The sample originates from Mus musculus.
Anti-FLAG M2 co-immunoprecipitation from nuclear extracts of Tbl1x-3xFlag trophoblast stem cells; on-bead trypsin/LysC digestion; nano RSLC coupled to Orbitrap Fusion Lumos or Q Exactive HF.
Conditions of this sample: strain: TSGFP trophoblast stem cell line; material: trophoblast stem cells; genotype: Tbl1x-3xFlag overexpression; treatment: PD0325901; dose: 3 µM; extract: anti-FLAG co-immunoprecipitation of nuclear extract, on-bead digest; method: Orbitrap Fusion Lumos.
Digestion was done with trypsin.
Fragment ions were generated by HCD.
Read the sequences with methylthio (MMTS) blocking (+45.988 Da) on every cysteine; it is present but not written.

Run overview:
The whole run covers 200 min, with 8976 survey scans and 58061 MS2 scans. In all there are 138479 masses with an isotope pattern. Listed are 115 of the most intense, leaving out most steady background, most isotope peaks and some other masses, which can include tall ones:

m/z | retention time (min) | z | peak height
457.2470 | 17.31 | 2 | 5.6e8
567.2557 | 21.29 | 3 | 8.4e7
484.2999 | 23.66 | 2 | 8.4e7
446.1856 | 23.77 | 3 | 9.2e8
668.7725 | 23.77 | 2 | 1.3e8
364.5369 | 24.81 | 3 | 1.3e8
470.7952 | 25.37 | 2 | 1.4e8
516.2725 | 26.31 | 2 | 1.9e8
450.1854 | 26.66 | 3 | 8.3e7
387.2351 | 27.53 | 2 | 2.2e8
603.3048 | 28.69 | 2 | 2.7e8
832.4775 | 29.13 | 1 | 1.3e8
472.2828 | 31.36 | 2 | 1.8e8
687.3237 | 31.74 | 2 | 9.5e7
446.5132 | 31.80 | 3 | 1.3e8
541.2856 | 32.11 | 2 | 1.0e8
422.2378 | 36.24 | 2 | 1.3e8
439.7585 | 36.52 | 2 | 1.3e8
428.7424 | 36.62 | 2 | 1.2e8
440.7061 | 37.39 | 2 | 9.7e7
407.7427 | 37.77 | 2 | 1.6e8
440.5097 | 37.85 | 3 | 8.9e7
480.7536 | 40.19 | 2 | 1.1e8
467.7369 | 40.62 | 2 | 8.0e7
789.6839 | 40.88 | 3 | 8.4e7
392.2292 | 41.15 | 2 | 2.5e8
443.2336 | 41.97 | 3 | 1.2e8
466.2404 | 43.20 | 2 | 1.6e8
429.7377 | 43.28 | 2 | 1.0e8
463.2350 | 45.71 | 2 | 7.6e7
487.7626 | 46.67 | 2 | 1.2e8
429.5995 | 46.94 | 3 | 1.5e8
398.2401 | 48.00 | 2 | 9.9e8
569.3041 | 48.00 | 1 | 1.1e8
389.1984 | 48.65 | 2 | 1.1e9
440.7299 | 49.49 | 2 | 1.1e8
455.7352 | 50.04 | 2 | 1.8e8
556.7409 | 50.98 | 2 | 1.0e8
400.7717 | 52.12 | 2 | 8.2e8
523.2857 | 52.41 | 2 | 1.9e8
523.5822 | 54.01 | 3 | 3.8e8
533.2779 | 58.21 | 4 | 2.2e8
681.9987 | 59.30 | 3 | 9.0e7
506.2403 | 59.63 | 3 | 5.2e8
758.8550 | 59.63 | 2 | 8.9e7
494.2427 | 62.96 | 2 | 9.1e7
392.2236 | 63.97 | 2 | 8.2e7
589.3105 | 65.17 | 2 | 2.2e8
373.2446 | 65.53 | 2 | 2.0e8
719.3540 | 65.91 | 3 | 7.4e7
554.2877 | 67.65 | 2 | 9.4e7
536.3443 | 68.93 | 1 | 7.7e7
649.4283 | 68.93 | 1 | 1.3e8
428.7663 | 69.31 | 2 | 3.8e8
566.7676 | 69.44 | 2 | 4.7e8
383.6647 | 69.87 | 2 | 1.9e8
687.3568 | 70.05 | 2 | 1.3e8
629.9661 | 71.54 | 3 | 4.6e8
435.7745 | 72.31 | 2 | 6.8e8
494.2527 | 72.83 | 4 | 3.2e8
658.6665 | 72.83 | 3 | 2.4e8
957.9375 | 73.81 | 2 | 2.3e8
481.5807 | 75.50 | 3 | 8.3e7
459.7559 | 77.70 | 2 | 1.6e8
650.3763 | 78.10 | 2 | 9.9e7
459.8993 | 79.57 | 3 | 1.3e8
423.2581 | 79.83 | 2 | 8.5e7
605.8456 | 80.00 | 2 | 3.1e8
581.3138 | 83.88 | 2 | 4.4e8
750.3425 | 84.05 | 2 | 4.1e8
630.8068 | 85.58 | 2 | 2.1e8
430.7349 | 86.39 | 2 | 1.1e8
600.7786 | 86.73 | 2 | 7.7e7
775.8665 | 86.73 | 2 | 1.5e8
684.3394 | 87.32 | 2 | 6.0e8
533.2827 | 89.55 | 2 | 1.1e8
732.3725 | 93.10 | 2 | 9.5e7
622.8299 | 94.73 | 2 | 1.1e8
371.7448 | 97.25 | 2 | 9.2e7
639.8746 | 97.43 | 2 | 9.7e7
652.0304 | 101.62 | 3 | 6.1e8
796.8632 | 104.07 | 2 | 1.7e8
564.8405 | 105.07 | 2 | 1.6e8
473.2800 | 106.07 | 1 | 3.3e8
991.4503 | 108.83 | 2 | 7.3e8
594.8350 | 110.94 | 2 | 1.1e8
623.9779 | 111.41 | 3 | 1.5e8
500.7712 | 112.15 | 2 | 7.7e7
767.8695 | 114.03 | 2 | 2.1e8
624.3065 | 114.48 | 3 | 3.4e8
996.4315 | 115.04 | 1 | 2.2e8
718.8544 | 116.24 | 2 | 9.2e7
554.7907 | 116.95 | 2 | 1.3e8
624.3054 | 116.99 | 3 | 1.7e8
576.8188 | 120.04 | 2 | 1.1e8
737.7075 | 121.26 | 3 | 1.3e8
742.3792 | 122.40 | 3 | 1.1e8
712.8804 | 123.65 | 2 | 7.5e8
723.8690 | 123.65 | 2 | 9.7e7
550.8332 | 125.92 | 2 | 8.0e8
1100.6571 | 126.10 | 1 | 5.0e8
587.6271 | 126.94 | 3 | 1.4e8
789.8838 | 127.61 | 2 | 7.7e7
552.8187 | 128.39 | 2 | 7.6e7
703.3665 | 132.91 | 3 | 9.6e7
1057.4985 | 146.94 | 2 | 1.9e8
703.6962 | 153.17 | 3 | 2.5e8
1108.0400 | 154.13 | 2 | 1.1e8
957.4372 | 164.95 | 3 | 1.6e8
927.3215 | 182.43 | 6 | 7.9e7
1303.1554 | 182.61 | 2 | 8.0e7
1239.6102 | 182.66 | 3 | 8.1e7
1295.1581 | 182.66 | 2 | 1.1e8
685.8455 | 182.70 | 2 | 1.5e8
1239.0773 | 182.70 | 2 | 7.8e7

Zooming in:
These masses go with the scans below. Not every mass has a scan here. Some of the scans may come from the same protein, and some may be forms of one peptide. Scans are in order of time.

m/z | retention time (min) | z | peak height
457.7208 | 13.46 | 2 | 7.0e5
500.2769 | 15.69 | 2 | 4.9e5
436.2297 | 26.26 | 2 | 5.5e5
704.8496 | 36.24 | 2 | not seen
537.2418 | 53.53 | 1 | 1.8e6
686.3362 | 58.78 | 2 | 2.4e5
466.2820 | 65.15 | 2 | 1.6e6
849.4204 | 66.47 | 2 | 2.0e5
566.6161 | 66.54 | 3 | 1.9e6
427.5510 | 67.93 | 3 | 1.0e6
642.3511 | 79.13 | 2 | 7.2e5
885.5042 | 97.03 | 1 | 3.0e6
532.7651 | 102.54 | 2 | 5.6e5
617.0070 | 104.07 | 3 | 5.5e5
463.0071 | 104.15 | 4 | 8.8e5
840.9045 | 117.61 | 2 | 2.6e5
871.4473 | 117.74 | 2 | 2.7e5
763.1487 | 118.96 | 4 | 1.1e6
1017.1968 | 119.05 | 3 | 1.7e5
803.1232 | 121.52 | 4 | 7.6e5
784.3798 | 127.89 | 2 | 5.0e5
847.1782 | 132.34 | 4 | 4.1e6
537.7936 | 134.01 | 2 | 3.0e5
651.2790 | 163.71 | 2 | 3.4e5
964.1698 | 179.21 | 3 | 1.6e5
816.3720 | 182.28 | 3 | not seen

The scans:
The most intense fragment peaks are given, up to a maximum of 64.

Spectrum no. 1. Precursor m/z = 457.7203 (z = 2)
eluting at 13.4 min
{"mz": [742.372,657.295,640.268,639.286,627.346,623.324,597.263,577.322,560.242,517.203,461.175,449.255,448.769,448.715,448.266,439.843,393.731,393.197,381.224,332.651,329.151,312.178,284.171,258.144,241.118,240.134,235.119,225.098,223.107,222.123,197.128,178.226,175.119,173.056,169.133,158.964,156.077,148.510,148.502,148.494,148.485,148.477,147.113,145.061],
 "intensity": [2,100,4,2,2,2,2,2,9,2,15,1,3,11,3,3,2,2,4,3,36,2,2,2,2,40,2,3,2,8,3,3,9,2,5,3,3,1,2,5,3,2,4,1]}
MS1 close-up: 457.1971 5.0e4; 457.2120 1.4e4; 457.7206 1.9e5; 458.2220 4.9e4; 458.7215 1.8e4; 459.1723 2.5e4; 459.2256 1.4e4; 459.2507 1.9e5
Explained peaks:
internal-PV-28	169.133
y1	175.119
internal-PV	197.128
b2-18	240.134
b2-17	241.118
b2	258.144
y2	312.178
y5^2	329.151
y6^2	393.197
parent-18^2	448.715
y3	461.175
y4	560.242
y5-17	640.268
y5	657.295
Match: EKPVCHR (almost certain, 99%)

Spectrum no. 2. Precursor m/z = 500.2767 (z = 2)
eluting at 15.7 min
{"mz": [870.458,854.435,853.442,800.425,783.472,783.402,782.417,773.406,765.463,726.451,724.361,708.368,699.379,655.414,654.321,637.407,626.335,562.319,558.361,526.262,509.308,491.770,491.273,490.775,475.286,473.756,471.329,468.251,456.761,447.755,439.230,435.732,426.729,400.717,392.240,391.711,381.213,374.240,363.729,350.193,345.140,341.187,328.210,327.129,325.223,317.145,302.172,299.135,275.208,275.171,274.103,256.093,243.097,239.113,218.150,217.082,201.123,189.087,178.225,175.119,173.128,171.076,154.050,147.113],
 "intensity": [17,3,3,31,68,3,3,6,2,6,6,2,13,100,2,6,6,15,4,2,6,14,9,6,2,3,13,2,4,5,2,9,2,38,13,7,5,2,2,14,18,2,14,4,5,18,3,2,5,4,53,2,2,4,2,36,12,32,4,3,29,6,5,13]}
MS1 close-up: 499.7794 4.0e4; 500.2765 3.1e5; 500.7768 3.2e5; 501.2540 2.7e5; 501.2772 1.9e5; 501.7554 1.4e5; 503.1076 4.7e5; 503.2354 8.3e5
Explained peaks:
y1	147.113
a2	189.087
b2	217.082
b3-18	256.093
b3	274.103
y2	275.208
a4	317.145
internal-PVK	325.223
b4-18	327.129
y6^2	328.210
b4	345.140
y7^2	363.729
internal-PSPV	381.213
y8^2	392.240
y9-18^2	447.755
y9^2	456.761
y4	471.329
parent-18^2	491.273
internal-PSPVK	509.308
y5	558.361
y6-18	637.407
y6	655.414
y7	726.451
y8-18	765.463
y8	783.472
b9	853.442
Match: SEGAPSPVKK (almost certain, 99%)
Apparently also in the isolation window: SITHSTVGAK (2+, m/z 500.77): b2 201.123, y2 218.150, y3 275.171, b3 302.172, y4 374.240, b4 439.230, y5 475.286, b5 526.262, y6 562.319, y7 699.379, b8 783.402, y8 800.425, b9 854.435

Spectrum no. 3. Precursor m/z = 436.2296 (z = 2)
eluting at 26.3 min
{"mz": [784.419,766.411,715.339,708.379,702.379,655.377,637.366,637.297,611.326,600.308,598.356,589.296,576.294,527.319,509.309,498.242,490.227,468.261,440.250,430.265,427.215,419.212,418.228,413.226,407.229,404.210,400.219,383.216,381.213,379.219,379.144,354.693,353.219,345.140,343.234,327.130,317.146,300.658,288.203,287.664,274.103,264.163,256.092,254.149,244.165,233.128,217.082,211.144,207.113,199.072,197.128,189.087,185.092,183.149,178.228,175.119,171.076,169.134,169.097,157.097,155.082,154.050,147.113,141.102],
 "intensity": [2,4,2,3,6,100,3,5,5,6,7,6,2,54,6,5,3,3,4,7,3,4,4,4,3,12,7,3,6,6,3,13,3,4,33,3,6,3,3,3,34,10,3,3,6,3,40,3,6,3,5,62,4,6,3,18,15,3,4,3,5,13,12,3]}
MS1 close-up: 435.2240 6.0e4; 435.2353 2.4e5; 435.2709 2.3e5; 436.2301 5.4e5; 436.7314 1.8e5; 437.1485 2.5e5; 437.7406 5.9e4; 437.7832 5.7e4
Relative to scan 2, this peptide measures about 128.09 Da lighter. Shared peaks include that scan's b2, b3, b4 and y1. Moved by the same mass, divided by the ion's charge: scan 2's y4 to 343.234 (y3 here), y5 to 430.265 (y4 here), y6 to 527.319 (y5 here), y6^2 to 264.163 (y5^2 here), y7 to 598.356 (y6 here).
Explained peaks:
internal-AP-28	141.102
y1	147.113
internal-PS-28	157.097
internal-AP	169.097
internal-PV-28	169.134
internal-PS	185.092
a2	189.087
internal-PV	197.128
b2-18	199.072
b2	217.082
b3-18	256.092
y5^2	264.163
b3	274.103
a4	317.146
b4-18	327.130
y3	343.234
b4	345.140
internal-PSPV	381.213
y4	430.265
y5-18	509.309
y5	527.319
y6	598.356
y7-18	637.366
y7	655.377
y8-18	766.411
y8	784.419
Match: SEGAPSPVK (almost certain, 99%)

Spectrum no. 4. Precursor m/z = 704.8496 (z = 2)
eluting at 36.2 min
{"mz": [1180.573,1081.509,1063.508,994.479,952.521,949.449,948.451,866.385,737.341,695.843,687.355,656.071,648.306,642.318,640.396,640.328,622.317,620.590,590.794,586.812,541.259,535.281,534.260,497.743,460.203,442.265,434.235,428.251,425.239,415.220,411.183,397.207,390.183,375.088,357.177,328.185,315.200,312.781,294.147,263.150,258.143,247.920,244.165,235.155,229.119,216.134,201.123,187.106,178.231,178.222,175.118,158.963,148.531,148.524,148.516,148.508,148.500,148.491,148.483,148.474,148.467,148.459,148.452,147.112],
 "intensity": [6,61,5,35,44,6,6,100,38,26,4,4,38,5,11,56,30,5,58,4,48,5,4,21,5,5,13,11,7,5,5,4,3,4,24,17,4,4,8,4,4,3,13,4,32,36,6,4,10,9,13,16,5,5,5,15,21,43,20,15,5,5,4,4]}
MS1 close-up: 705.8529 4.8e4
Explained peaks:
y1	175.118
internal-VS	187.106
a2	201.123
internal-SK	216.134
b2	229.119
internal-KE	258.143
internal-VSK	315.200
b3	328.185
b4-18	397.207
b4	415.220
y4	434.235
internal-SKED	460.203
y9^2	497.743
y5	535.281
y10^2	541.259
y11^2	590.794
y6	622.317
y12^2	648.306
parent-18^2	695.843
y7	737.341
y8	866.385
y9	994.479
y10-18	1063.508
y10	1081.509
y11	1180.573
Match: LDVSKEDSTASTR (almost certain, 99%)

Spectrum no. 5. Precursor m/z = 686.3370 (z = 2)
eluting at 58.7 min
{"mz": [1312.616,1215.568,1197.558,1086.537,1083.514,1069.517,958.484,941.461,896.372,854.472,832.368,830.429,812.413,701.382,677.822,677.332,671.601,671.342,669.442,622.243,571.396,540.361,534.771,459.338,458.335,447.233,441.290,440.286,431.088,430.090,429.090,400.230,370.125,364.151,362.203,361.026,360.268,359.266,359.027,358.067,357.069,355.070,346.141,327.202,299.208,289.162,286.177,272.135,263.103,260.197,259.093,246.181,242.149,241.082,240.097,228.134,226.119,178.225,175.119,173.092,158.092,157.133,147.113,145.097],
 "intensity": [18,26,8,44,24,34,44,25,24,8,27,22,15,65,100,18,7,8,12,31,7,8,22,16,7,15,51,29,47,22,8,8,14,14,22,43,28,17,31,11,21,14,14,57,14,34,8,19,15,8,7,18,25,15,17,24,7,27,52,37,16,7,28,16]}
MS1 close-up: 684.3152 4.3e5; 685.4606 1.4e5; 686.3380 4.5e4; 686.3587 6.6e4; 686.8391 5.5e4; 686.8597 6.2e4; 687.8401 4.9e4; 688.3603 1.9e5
Explained peaks:
y1-17	158.092
y1	175.119
y3-17	272.135
y3	289.162
parent-18^2	677.332
parent-17^2	677.822
b8	1083.514
y9	1086.537
b10	1197.558
y10	1215.568
Match: REYYTQLEGGR (highly likely, 90%)

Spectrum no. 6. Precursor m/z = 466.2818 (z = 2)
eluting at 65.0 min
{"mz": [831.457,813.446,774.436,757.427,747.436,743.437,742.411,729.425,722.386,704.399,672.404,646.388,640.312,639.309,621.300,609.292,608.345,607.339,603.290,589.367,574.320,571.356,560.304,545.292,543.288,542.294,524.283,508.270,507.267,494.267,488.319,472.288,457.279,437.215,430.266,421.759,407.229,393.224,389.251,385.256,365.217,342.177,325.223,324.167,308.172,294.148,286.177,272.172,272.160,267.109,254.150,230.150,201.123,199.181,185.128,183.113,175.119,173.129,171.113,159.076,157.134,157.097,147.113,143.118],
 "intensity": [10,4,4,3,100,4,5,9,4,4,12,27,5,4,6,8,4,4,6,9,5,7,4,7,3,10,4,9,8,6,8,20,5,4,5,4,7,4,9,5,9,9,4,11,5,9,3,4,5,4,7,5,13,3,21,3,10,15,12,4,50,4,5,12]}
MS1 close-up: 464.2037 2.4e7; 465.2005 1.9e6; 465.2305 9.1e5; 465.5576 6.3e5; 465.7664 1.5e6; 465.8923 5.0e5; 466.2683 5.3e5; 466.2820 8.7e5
Explained peaks:
a2	157.134
internal-TG	159.076
internal-TV-28	173.129
y1	175.119
internal-TV-18	183.113
b2	185.128
internal-TV	201.123
internal-ITG-18	254.150
internal-ITG	272.160
b3	286.177
y7-18^2	365.217
y3	389.251
y8-18^2	421.759
parent-18^2	457.279
y4	488.319
y5-18	571.356
y5	589.367
y6	646.388
y7-18	729.425
y7	747.436
Match: AITGTVLTR (almost certain, 99%)
Apparently also in the isolation window: GIHETTFNSIM[Oxidation]K (3+, m/z 465.23): y1 147.113, b2 171.113, y2 294.148, b3 308.172, b4 437.215, y4 494.267, b6 639.309

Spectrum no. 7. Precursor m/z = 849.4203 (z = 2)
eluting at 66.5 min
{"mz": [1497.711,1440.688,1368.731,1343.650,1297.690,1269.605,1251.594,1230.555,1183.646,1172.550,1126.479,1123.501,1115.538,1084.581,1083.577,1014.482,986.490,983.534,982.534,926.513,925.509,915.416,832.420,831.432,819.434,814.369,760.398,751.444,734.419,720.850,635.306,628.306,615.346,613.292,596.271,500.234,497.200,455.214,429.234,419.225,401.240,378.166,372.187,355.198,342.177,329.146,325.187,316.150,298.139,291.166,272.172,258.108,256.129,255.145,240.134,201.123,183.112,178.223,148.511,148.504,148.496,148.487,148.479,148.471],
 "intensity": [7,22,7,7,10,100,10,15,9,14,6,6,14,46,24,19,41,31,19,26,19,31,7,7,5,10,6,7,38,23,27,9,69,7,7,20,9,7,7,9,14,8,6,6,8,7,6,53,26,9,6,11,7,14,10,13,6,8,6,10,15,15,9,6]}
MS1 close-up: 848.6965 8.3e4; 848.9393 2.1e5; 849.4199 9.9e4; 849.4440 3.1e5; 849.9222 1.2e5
Explained peaks:
b2-18	183.112
b2	201.123
internal-PSA	256.129
b3-18	298.139
b3	316.150
internal-PSAV	355.198
a4	401.240
b4	429.234
y5	628.306
y12^2	635.306
y7	814.369
y8	915.416
y9	1014.482
y11	1172.550
y12-18	1251.594
y12	1269.605
y14	1497.711
Match: VTDLPSAVTADQESHK (almost certain, 99%)

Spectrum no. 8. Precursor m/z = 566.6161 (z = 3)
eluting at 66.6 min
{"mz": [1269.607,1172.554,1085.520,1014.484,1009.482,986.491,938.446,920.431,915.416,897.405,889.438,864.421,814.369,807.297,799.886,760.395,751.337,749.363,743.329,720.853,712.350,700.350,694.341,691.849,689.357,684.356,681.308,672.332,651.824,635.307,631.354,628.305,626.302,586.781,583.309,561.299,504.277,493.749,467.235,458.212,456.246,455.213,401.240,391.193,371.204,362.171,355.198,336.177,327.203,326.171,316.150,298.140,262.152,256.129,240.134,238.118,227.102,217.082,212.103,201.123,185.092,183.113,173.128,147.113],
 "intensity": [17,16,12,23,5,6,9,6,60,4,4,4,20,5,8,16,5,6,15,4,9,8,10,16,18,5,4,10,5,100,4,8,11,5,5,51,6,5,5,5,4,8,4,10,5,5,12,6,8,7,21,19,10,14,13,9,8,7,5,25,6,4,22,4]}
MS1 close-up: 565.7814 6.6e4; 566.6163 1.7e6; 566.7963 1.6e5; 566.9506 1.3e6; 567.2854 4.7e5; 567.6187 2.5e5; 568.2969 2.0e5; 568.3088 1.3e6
Same neutral mass as scan 7, at another charge and at about the same time. Shared peaks include scan 7's b3, y5, y7, y8, y9, y11, y12 and y12^2.
Explained peaks:
y1	147.113
a2	173.128
b2-18	183.113
internal-PS	185.092
b2	201.123
internal-TD	217.082
internal-PSA-18	238.118
internal-PSA	256.129
b3-18	298.140
b3	316.150
internal-DLP	326.171
internal-PSAV	355.198
y3	371.204
internal-PSAVT	456.246
y8^2	458.212
y11^2	586.781
y12-18^2	626.302
y5	628.305
y12^2	635.307
b7	684.356
y13^2	691.849
y6	743.329
y14^2	749.363
y15^2	799.886
y7	814.369
y8-18	897.405
y8	915.416
y9	1014.484
y10	1085.520
y11	1172.554
y12	1269.607
Match: VTDLPSAVTADQESHK (almost certain, 99%)

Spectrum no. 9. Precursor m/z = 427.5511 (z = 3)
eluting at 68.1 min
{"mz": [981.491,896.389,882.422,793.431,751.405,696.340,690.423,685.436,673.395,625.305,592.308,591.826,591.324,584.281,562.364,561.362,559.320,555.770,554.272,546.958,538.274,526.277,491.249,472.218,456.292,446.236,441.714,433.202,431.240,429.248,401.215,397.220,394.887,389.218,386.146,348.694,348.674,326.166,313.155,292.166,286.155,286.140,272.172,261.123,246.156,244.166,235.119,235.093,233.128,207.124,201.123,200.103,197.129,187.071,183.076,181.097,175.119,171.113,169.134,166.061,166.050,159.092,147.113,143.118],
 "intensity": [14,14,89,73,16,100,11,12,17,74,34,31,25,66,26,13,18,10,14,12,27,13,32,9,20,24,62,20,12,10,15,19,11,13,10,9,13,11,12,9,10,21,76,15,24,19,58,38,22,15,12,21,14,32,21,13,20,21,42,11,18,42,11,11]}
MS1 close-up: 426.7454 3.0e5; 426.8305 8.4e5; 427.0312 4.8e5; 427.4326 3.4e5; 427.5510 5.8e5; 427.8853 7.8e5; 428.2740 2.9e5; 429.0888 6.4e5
Explained peaks:
a2	143.118
immonium W	159.092
b2	171.113
y1	175.119
internal-GE	187.071
y2	272.172
internal-GEV	286.140
internal-VW	286.155
y5^2	313.155
y6^2	348.674
y3	401.215
y7-17^2	433.202
y7^2	441.714
internal-GEVW	472.218
y8^2	491.249
y4	538.274
y9^2	555.770
y10^2	584.281
y5	625.305
y6	696.340
y7	882.422
y8	981.491
Match: IGEVWASHEPR (almost certain, 99%)

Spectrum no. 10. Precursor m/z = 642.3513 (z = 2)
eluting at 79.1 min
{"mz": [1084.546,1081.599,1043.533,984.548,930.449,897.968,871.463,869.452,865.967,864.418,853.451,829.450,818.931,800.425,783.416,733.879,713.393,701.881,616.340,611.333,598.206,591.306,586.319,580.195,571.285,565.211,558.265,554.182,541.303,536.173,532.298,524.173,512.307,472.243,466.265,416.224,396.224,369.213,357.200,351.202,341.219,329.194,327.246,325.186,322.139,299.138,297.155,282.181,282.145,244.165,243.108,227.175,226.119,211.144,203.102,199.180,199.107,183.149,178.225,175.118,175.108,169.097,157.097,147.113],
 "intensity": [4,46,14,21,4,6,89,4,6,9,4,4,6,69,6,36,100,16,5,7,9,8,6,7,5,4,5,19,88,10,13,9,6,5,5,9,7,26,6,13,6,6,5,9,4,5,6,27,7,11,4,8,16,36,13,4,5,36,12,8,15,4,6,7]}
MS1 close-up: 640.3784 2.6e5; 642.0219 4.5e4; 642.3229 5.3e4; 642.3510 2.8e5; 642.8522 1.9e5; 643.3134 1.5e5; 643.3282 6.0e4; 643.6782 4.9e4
Explained peaks:
a2	175.108
y1	175.118
internal-PL-28	183.149
internal-TP	199.107
b2	203.102
internal-PL	211.144
b3-18	282.145
internal-PLA	282.181
y3	329.194
y7^2	357.200
internal-PLAS	369.213
y4	416.224
b5-18	466.265
y11-18^2	532.298
y11^2	541.303
y6	616.340
y7	713.393
y8	800.425
y9-18	853.451
y9	871.463
y10	984.548
y11	1081.599
Match: TTPLASPSLSPGR (almost certain, 99%)

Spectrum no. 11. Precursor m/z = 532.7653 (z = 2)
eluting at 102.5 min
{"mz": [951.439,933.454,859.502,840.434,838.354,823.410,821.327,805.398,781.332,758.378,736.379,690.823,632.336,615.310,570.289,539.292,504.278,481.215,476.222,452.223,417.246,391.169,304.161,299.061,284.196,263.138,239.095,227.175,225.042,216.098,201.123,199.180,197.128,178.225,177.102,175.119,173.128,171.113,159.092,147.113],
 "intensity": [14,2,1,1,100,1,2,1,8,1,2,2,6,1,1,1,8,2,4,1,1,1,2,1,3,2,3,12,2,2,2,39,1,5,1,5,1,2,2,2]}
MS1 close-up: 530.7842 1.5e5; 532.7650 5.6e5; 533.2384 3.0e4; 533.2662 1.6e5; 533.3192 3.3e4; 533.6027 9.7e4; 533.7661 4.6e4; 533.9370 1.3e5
Explained peaks:
internal-LG	171.113
internal-SI-28	173.128
y1	175.119
a2	199.180
internal-SI	201.123
internal-QS	216.098
b2	227.175
b3	284.196
y2	304.161
y6^2	391.169
y3	417.246
y8^2	476.222
y4	504.278
y5-17	615.310
y5	632.336
y6	781.332
y7-17	821.327
y7	838.354
y8	951.439
Match: LLGCQSIER (almost certain, 99%)

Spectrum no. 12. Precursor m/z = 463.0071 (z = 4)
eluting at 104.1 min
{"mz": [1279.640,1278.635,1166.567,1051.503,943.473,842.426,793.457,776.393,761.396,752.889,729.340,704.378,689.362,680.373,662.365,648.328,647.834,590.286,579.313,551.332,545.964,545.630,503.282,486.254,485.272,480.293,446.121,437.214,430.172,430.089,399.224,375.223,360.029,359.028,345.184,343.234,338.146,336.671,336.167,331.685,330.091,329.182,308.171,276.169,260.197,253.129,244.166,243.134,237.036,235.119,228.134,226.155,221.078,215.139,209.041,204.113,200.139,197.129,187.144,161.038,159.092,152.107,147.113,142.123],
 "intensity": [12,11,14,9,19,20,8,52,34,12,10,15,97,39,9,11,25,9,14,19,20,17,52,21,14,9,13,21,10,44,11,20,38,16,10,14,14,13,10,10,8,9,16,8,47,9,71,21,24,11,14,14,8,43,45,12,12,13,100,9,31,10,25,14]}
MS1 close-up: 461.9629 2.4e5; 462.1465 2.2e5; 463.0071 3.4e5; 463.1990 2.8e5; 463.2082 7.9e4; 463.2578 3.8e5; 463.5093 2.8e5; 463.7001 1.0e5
Explained peaks:
y1	147.113
a2	187.144
b2-18	197.129
b2	215.139
y2-18	226.155
y2	244.166
y5^2	276.169
y8^3	308.171
internal-TLN	329.182
y6-18^2	331.685
internal-EAH	338.146
y3	343.234
internal-EAHV	437.214
y4	480.293
internal-NLKE	485.272
internal-LKED	486.254
y14^3	545.630
y14^3 13C	545.964
y5	551.332
y15^3	579.313
y11^2	647.834
y6-18	662.365
y6	680.373
y12^2	704.378
y13-17^2	752.889
y13^2	761.396
y7	793.457
y10	1166.567
Match: LTLNLKEDEIEAHVPK (almost certain, 99%)
Apparently also in the isolation window: CSWQDLK (2+, m/z 463.20): b2 237.036, y2 260.197, y3 375.223, y4 503.282, y5 689.362, y6 776.393

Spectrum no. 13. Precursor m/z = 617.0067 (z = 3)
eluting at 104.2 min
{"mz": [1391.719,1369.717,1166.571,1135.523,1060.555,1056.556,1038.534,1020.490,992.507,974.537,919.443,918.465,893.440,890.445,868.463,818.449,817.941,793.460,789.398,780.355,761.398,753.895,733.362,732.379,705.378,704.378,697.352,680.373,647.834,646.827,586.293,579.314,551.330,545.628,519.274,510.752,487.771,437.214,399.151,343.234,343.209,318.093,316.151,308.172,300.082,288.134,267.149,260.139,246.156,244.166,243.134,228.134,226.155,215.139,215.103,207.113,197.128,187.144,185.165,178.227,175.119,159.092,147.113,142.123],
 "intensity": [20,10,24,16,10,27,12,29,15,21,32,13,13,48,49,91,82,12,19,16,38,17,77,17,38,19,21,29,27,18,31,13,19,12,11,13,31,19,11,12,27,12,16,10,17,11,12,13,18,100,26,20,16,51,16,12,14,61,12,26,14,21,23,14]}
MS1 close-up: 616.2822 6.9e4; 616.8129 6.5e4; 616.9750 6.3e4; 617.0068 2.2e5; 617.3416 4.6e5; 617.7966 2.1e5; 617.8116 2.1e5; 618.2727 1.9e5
The same neutral mass as scan 12, in a different charge state and at about the same time. The peaks in common include scan 12's y6, y7, y10, y11^2, y12^2, y13^2, y14^3 and y15^3.
Explained peaks:
y1	147.113
a2	187.144
b2-18	197.128
b2	215.139
y2-18	226.155
internal-LN	228.134
internal-EI	243.134
y2	244.166
internal-AHV	308.172
y3	343.234
internal-EAHV	437.214
y9-17^2	510.752
y14^3	545.628
y5	551.330
y15^3	579.314
y11^2	647.834
y6	680.373
y12^2	704.378
b13^2	753.895
y13^2	761.398
y7	793.460
y14^2	817.941
y14^2 13C	818.449
y15^2	868.463
y9-17	1020.490
b9	1056.556
y10	1166.571
b12	1369.717
Match: LTLNLKEDEIEAHVPK (almost certain, 99%)

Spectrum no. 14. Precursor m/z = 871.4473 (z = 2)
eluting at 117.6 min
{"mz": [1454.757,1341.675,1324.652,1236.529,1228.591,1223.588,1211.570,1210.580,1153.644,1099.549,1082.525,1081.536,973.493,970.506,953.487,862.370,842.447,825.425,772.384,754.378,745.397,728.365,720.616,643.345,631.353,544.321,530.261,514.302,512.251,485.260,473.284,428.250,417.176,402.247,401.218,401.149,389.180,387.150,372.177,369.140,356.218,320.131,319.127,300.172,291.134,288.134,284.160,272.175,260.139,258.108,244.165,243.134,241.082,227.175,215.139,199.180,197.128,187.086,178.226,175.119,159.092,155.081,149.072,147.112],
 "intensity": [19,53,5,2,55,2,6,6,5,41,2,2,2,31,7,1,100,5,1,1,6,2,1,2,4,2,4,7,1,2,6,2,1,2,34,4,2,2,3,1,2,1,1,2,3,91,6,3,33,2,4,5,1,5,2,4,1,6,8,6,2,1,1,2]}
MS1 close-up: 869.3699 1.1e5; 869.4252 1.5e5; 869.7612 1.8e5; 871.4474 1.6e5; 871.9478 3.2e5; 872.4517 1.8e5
Explained peaks:
immonium W	159.092
y1	175.119
internal-II-28	199.180
internal-IE-28	215.139
internal-II	227.175
internal-IE	243.134
internal-EQ	258.108
a2	260.139
internal-WI-28	272.175
b2	288.134
internal-WI	300.172
internal-IIE	356.218
internal-EEQ-18	369.140
internal-IEE	372.177
internal-EEQ	387.150
b3	401.218
y3	402.247
y4	473.284
internal-IIEE	485.260
b4	514.302
y5	544.321
y6	631.353
b5	643.345
y7-17	728.365
y7	745.397
b6-18	754.378
b6	772.384
y8-17	825.425
y8	842.447
y9-17	953.487
y9	970.506
y10-18	1081.536
y10-17	1082.525
y10	1099.549
y11-18	1210.580
y11-17	1211.570
y11	1228.591
y12-17	1324.652
y12	1341.675
y13	1454.757
Match: TWIIEEQPNSAANLR (almost certain, 99%)

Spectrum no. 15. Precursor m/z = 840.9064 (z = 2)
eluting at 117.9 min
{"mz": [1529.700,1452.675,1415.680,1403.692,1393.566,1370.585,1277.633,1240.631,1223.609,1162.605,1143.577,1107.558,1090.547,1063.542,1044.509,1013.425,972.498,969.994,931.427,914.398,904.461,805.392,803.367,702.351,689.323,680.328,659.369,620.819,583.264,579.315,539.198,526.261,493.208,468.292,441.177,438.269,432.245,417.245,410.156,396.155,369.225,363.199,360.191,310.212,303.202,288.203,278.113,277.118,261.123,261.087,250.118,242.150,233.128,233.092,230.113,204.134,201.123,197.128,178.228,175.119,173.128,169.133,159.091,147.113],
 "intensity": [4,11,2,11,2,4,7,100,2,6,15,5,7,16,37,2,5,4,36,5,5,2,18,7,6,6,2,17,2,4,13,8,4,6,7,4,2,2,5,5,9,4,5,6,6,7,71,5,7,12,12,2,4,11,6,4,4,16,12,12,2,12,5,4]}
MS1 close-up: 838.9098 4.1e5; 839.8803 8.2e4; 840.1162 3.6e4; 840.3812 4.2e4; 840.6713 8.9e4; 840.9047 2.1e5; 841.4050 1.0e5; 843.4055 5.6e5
Explained peaks:
internal-PV-28	169.133
y1	175.119
internal-PV	197.128
internal-YP-28	233.128
internal-IQ	242.150
a2	250.118
b2-17	261.087
internal-YP	261.123
b2	278.113
internal-PVI	310.212
internal-YPV	360.191
y3	363.199
internal-PVIQ	438.269
b3	441.177
y4	526.261
y10^2	620.819
y5	689.323
y11^2	702.351
y6	803.367
y7-17	914.398
y7	931.427
y8	1044.509
y9	1143.577
y10-17	1223.609
y10	1240.631
y11	1403.692
Match: YNYPVIQNYYTSR (almost certain, 99%)
Apparently also in the isolation window: M[Oxidation]LNHAPSVQIHDVPADLLTYDR (3+, m/z 841.09): b5 583.264, y9 1063.542, b10 1107.558, y10 1162.605, y11 1277.633

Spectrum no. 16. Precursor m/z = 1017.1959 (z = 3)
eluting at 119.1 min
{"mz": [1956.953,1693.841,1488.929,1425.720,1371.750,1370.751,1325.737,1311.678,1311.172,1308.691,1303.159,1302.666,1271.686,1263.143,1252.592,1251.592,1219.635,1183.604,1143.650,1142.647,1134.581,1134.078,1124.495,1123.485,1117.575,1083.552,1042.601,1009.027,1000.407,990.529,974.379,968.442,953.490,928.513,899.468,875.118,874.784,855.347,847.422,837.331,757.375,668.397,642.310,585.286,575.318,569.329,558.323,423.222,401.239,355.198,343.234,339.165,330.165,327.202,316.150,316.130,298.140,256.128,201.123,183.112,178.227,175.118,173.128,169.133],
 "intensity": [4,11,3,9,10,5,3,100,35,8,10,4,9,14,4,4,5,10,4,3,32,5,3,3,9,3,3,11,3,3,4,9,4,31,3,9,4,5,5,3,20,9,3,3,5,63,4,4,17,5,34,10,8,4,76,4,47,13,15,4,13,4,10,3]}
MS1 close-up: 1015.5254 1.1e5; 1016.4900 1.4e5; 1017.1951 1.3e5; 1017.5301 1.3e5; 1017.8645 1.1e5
Compared with scan 8, this peptide measures about 1351.74 Da heavier. Recurring here: that scan's b2 and b3. Moved by the same mass, divided by the ion's charge: scan 8's y8^2 to 1134.078 (y20^2 here), y12^2 to 1311.172 (y24^2 here).
Explained peaks:
a2	173.128
b2-18	183.112
b2	201.123
internal-PSA	256.128
b3-18	298.140
b3	316.150
internal-TDL	330.165
y3	343.234
internal-PSAV	355.198
internal-VPEP	423.222
y5	569.329
y6	668.397
y8	928.513
y17^2	990.529
y19^2	1083.552
y20^2	1134.078
y10	1142.647
y10 13C	1143.650
y21^2	1183.604
y11	1271.686
y24-17^2	1302.666
y24-17^2 13C	1303.159
y24^2	1311.172
y24^2 13C	1311.678
y12	1370.751
Match: VTDLPSAVTADQESHKVETLPYVPEPVK (almost certain, 99%)

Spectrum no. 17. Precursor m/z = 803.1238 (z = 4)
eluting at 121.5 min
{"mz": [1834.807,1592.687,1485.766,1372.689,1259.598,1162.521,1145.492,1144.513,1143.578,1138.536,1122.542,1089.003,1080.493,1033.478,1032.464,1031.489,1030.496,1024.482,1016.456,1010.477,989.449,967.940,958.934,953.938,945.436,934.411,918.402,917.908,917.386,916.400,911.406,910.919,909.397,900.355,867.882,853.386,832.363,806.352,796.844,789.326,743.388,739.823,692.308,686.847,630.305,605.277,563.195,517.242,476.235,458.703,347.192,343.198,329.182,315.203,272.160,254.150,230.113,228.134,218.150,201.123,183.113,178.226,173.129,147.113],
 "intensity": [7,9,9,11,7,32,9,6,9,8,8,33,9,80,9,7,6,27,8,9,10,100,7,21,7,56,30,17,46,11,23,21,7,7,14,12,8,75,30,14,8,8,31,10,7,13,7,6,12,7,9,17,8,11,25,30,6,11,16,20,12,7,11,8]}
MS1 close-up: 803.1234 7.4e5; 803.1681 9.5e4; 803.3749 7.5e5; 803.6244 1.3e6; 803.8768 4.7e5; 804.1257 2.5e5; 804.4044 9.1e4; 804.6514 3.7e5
Explained peaks:
y1	147.113
a2	173.129
b2-18	183.113
b2	201.123
y2	218.150
internal-NL	228.134
internal-SAA	230.113
b3-18	254.150
b3	272.160
a4	315.203
y3-18	329.182
b4	343.198
y3	347.192
y8-18^2	458.703
y4	476.235
y9^2	517.242
y5	605.277
b12^2	630.305
b13^2	686.847
y6	692.308
b14^2	743.388
y7-17	789.326
y7	806.352
b17^2	910.919
y8-18	916.400
y8-17	917.386
y8	934.411
b18-18^2	958.934
b18^2	967.940
y9-17	1016.456
b19^2	1024.482
y9	1033.478
b20-17^2	1080.493
b20^2	1089.003
b11	1122.542
b21^2	1138.536
y10-18	1144.513
y10-17	1145.492
y10	1162.521
b12	1259.598
b13	1372.689
b14	1485.766
Match: ISAAPSDTHEIHLIGCENLEVQNSEEEAK (almost certain, 99%)

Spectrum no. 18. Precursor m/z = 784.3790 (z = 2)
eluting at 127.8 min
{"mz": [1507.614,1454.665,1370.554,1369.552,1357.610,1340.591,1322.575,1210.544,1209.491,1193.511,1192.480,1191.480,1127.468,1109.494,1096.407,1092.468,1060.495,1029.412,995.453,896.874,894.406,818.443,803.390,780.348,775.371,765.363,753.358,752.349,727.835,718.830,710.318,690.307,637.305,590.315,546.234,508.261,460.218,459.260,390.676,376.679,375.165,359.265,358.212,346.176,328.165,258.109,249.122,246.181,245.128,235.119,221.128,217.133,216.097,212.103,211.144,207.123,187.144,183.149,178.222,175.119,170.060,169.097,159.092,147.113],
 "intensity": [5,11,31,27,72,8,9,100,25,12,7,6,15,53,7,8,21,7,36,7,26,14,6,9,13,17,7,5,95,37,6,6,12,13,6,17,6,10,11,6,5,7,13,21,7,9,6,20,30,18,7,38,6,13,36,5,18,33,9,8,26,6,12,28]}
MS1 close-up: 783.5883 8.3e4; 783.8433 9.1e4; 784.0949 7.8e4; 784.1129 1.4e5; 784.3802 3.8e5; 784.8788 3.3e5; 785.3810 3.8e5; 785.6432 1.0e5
Explained peaks:
y1	147.113
a2	183.149
b2	211.144
internal-TN	216.097
internal-PF-28	217.133
internal-FT-28	221.128
internal-PF	245.128
y2	246.181
internal-FT	249.122
internal-EQ	258.109
internal-PFT-18	328.165
internal-PFT	346.176
b3	358.212
y3	359.265
b4	459.260
internal-PFTN	460.218
y4	508.261
y5	637.305
internal-PFTNTE	690.307
y12-18^2	718.830
y12^2	727.835
y6	765.363
parent-18^2	775.371
b7	803.390
y7	894.406
y8	995.453
b9	1060.495
y9-17	1092.468
y9	1109.494
b10-18	1191.480
b10-18 13C	1192.480
y10-17	1193.511
b10	1209.491
y10	1210.544
b11	1322.575
y11-17	1340.591
y11	1357.610
y12	1454.665
Match: LPFTNTEQECLVK (almost certain, 99%)

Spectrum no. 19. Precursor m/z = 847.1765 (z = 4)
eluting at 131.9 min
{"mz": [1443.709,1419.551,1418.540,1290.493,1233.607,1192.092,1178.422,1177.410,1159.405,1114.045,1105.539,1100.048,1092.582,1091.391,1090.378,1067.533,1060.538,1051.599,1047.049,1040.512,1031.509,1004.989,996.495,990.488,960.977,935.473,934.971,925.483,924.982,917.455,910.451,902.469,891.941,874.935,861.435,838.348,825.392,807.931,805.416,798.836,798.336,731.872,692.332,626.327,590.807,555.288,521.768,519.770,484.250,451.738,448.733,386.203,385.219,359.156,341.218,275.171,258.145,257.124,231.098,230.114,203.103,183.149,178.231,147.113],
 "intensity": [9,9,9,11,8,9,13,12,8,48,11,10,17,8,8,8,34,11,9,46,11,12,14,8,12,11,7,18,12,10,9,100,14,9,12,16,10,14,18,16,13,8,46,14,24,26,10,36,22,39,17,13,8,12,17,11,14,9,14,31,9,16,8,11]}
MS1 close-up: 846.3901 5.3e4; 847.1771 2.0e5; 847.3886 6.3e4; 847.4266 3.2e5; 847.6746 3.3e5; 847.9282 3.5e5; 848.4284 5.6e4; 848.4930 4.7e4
Explained peaks:
a2	203.103
b2	231.098
internal-VGT	258.145
b3	359.156
y8^2	451.738
y10-18^2	521.768
y6	692.332
y7	805.416
b16^2	891.941
y8	902.469
b18^2	1004.989
b19-18^2	1031.509
b19^2	1040.512
y10	1060.538
b20-17^2	1105.539
b20^2	1114.045
b22^2	1192.092
b23-18^2	1233.607
b13	1443.709
Match: TEQPSPVVHSFPHPELPEAFVGTPISNTSQR (highly likely, 90%)

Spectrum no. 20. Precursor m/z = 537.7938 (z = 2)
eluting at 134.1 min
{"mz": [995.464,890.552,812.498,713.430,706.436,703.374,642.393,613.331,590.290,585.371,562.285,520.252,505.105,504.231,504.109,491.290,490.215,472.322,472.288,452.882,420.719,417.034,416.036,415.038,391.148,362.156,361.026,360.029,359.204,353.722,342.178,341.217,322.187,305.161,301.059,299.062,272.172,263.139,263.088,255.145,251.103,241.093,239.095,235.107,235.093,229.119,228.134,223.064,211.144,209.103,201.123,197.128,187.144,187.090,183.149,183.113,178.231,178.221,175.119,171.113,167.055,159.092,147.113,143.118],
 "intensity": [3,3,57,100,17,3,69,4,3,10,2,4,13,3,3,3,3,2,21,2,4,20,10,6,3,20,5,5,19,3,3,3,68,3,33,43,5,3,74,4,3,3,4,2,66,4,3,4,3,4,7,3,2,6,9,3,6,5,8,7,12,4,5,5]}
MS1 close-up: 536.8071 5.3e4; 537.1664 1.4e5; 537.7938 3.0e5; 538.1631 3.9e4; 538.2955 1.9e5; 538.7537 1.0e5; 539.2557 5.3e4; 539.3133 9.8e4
Explained peaks:
internal-VA-28	143.118
internal-VA	171.113
y1	175.119
internal-LS-18	183.113
internal-LS	201.123
internal-VAG	228.134
a2	235.093
y2-17	255.145
b2	263.088
y2	272.172
internal-LVAG	341.217
y3-17	342.178
y3	359.204
b3	362.156
y4	472.288
b5	490.215
y5	585.371
y6	642.393
y7	713.430
y8	812.498
Match: CLVAGLLSPR (almost certain, 99%)

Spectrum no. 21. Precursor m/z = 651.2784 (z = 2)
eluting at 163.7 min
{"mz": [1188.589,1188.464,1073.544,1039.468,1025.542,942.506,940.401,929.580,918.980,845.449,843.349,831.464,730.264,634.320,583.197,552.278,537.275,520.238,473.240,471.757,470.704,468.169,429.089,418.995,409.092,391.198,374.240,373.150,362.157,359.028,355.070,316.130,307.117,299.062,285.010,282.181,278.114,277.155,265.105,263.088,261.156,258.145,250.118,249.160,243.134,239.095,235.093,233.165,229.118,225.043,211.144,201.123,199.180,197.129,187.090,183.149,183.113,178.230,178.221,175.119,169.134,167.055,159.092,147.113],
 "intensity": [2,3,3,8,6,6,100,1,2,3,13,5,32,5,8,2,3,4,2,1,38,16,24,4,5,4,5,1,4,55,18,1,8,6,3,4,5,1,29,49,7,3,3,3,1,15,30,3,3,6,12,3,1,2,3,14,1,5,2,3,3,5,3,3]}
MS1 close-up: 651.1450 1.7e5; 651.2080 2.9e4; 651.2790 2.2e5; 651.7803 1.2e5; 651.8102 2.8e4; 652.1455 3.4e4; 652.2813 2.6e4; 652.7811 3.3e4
Explained peaks:
internal-VP-28	169.134
y1	175.119
internal-PL-28	183.149
internal-VP	197.129
internal-PL	211.144
a2	235.093
b2	263.088
b3	362.157
y4	468.169
y8^2	470.704
internal-PLFD	473.240
y9^2	520.238
y5	583.197
y6	730.264
y7	843.349
y8	940.401
y9	1039.468
y10	1188.464
Match: LCVPLFDGSCR (almost certain, 99%)

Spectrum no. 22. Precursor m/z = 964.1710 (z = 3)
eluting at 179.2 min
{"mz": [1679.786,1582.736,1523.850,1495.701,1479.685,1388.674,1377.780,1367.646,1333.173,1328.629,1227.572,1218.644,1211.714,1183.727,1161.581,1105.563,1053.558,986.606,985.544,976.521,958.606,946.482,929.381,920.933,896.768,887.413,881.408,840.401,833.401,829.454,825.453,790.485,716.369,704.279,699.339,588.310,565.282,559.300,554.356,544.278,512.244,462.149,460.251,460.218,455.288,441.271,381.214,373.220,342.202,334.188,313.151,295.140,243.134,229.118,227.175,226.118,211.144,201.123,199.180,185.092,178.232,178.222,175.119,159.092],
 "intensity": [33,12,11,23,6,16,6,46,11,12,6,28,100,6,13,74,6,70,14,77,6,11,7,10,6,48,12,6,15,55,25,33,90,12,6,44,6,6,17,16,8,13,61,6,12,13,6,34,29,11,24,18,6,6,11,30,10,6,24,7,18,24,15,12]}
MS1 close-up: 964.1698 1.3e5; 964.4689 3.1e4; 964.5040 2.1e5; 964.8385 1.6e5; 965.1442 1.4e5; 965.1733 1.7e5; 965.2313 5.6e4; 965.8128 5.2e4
Explained peaks:
y1	175.119
internal-PS	185.092
a2	199.180
internal-LD-28	201.123
internal-PQ	226.118
b2	227.175
internal-LD	229.118
internal-LE	243.134
internal-QPS-18	295.140
internal-QPS	313.151
internal-VHP	334.188
b3	342.202
y3	373.220
internal-LDLV	441.271
b4	455.288
y4	460.251
internal-PSQC	462.149
y9-18^2	544.278
b5	554.356
y5	588.310
y6-17	699.339
internal-PSQCLE	704.279
y6	716.369
b7	790.485
y7	829.454
y14^2	840.401
a9	958.606
y8	976.521
b9	986.606
y9	1105.563
a11	1183.727
b11	1211.714
y10	1218.644
y11	1367.646
b13-18	1377.780
y12	1495.701
b14	1523.850
y13	1582.736
y14	1679.786
Match: LLDLVVHPVPQPSQCLEFIQQSPTR (almost certain, 99%)

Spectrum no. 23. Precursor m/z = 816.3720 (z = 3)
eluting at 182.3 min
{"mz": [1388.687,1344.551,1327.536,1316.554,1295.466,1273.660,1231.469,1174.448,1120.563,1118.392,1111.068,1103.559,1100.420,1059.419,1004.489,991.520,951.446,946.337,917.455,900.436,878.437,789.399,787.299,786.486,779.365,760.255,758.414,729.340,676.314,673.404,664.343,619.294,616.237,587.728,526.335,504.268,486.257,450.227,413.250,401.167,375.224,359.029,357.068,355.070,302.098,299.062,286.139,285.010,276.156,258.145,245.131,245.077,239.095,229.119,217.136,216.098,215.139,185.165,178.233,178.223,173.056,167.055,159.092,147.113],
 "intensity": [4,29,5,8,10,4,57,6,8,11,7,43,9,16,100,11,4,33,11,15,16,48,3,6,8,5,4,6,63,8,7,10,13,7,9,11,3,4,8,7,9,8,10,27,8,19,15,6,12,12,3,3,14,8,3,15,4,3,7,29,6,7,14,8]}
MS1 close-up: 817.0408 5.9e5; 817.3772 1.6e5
Explained peaks:
y1	147.113
immonium W	159.092
internal-DG	173.056
internal-SQ	216.098
internal-LM-28	217.136
internal-ID	229.119
internal-DE	245.077
internal-LM	245.131
y2-18	258.145
y2	276.156
internal-IDG	286.139
internal-GDE	302.098
y3	375.224
internal-GDEV	401.167
y8-18^2	450.227
y4-18	486.257
y4	504.268
b9^2	587.728
b10^2	616.237
y5	619.294
y6	676.314
y7	789.399
y8-17	900.436
y8	917.455
b7	946.337
y9	1004.489
b8	1059.419
y10	1103.559
b9	1174.448
b10	1231.469
y12	1273.660
a11	1316.554
b11-17	1327.536
b11	1344.551
y13	1388.687
Match: WNHDCLMIDGLVSQLGDEVEK (almost certain, 99%)

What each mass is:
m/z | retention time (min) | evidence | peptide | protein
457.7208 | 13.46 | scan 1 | EKPVCHR | Ahctf1
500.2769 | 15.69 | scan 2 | SEGAPSPVKK | Ahctf1
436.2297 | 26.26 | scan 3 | SEGAPSPVK | Ahctf1
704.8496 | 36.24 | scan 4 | LDVSKEDSTASTR | Ahctf1
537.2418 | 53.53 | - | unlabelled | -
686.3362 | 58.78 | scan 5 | REYYTQLEGGR | Ahctf1
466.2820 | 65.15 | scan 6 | AITGTVLTR | Ahctf1
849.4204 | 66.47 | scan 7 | VTDLPSAVTADQESHK | Ahctf1
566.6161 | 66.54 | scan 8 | VTDLPSAVTADQESHK | Ahctf1
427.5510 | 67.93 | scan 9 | IGEVWASHEPR | Ahctf1
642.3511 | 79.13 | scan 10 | TTPLASPSLSPGR | Ahctf1
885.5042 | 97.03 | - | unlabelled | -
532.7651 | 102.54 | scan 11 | LLGCQSIER | Ahctf1
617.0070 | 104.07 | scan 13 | LTLNLKEDEIEAHVPK | Ahctf1
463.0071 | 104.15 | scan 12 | LTLNLKEDEIEAHVPK | Ahctf1
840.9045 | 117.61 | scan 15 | YNYPVIQNYYTSR | Ahctf1
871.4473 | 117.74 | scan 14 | TWIIEEQPNSAANLR | Ahctf1
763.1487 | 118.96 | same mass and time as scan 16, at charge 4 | VTDLPSAVTADQESHKVETLPYVPEPVK | Ahctf1
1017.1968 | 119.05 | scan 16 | VTDLPSAVTADQESHKVETLPYVPEPVK | Ahctf1
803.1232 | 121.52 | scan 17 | ISAAPSDTHEIHLIGCENLEVQNSEEEAK | Ahctf1
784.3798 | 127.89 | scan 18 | LPFTNTEQECLVK | Ahctf1
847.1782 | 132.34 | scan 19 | TEQPSPVVHSFPHPELPEAFVGTPISNTSQR | Ahctf1
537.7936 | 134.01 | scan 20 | CLVAGLLSPR | Ahctf1
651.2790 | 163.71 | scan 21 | LCVPLFDGSCR | Ahctf1
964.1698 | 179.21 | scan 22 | LLDLVVHPVPQPSQCLEFIQQSPTR | Ahctf1
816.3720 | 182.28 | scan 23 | WNHDCLMIDGLVSQLGDEVEK | Ahctf1

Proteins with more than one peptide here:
- Scans 1, 2, 3, 4, 5, 6, 7, 8, 9, 10, 11, 12, 13, 14, 15, 16, 17, 18, 19, 20, 21, 22 and 23: 21 peptides of Protein ELYS (Ahctf1, Q8CJF7). These scans cover residues 254-264, 351-359, 521-530, 567-581, 601-611, 694-706, 718-738, 928-940, 1043-1051, 1062-1072, 1083-1113, 1117-1141, 1209-1221, 1311-1323, 1376-1385, 1483-1498, 1510-1538, 1620-1626 and 1634-1661 of its 2243 residues.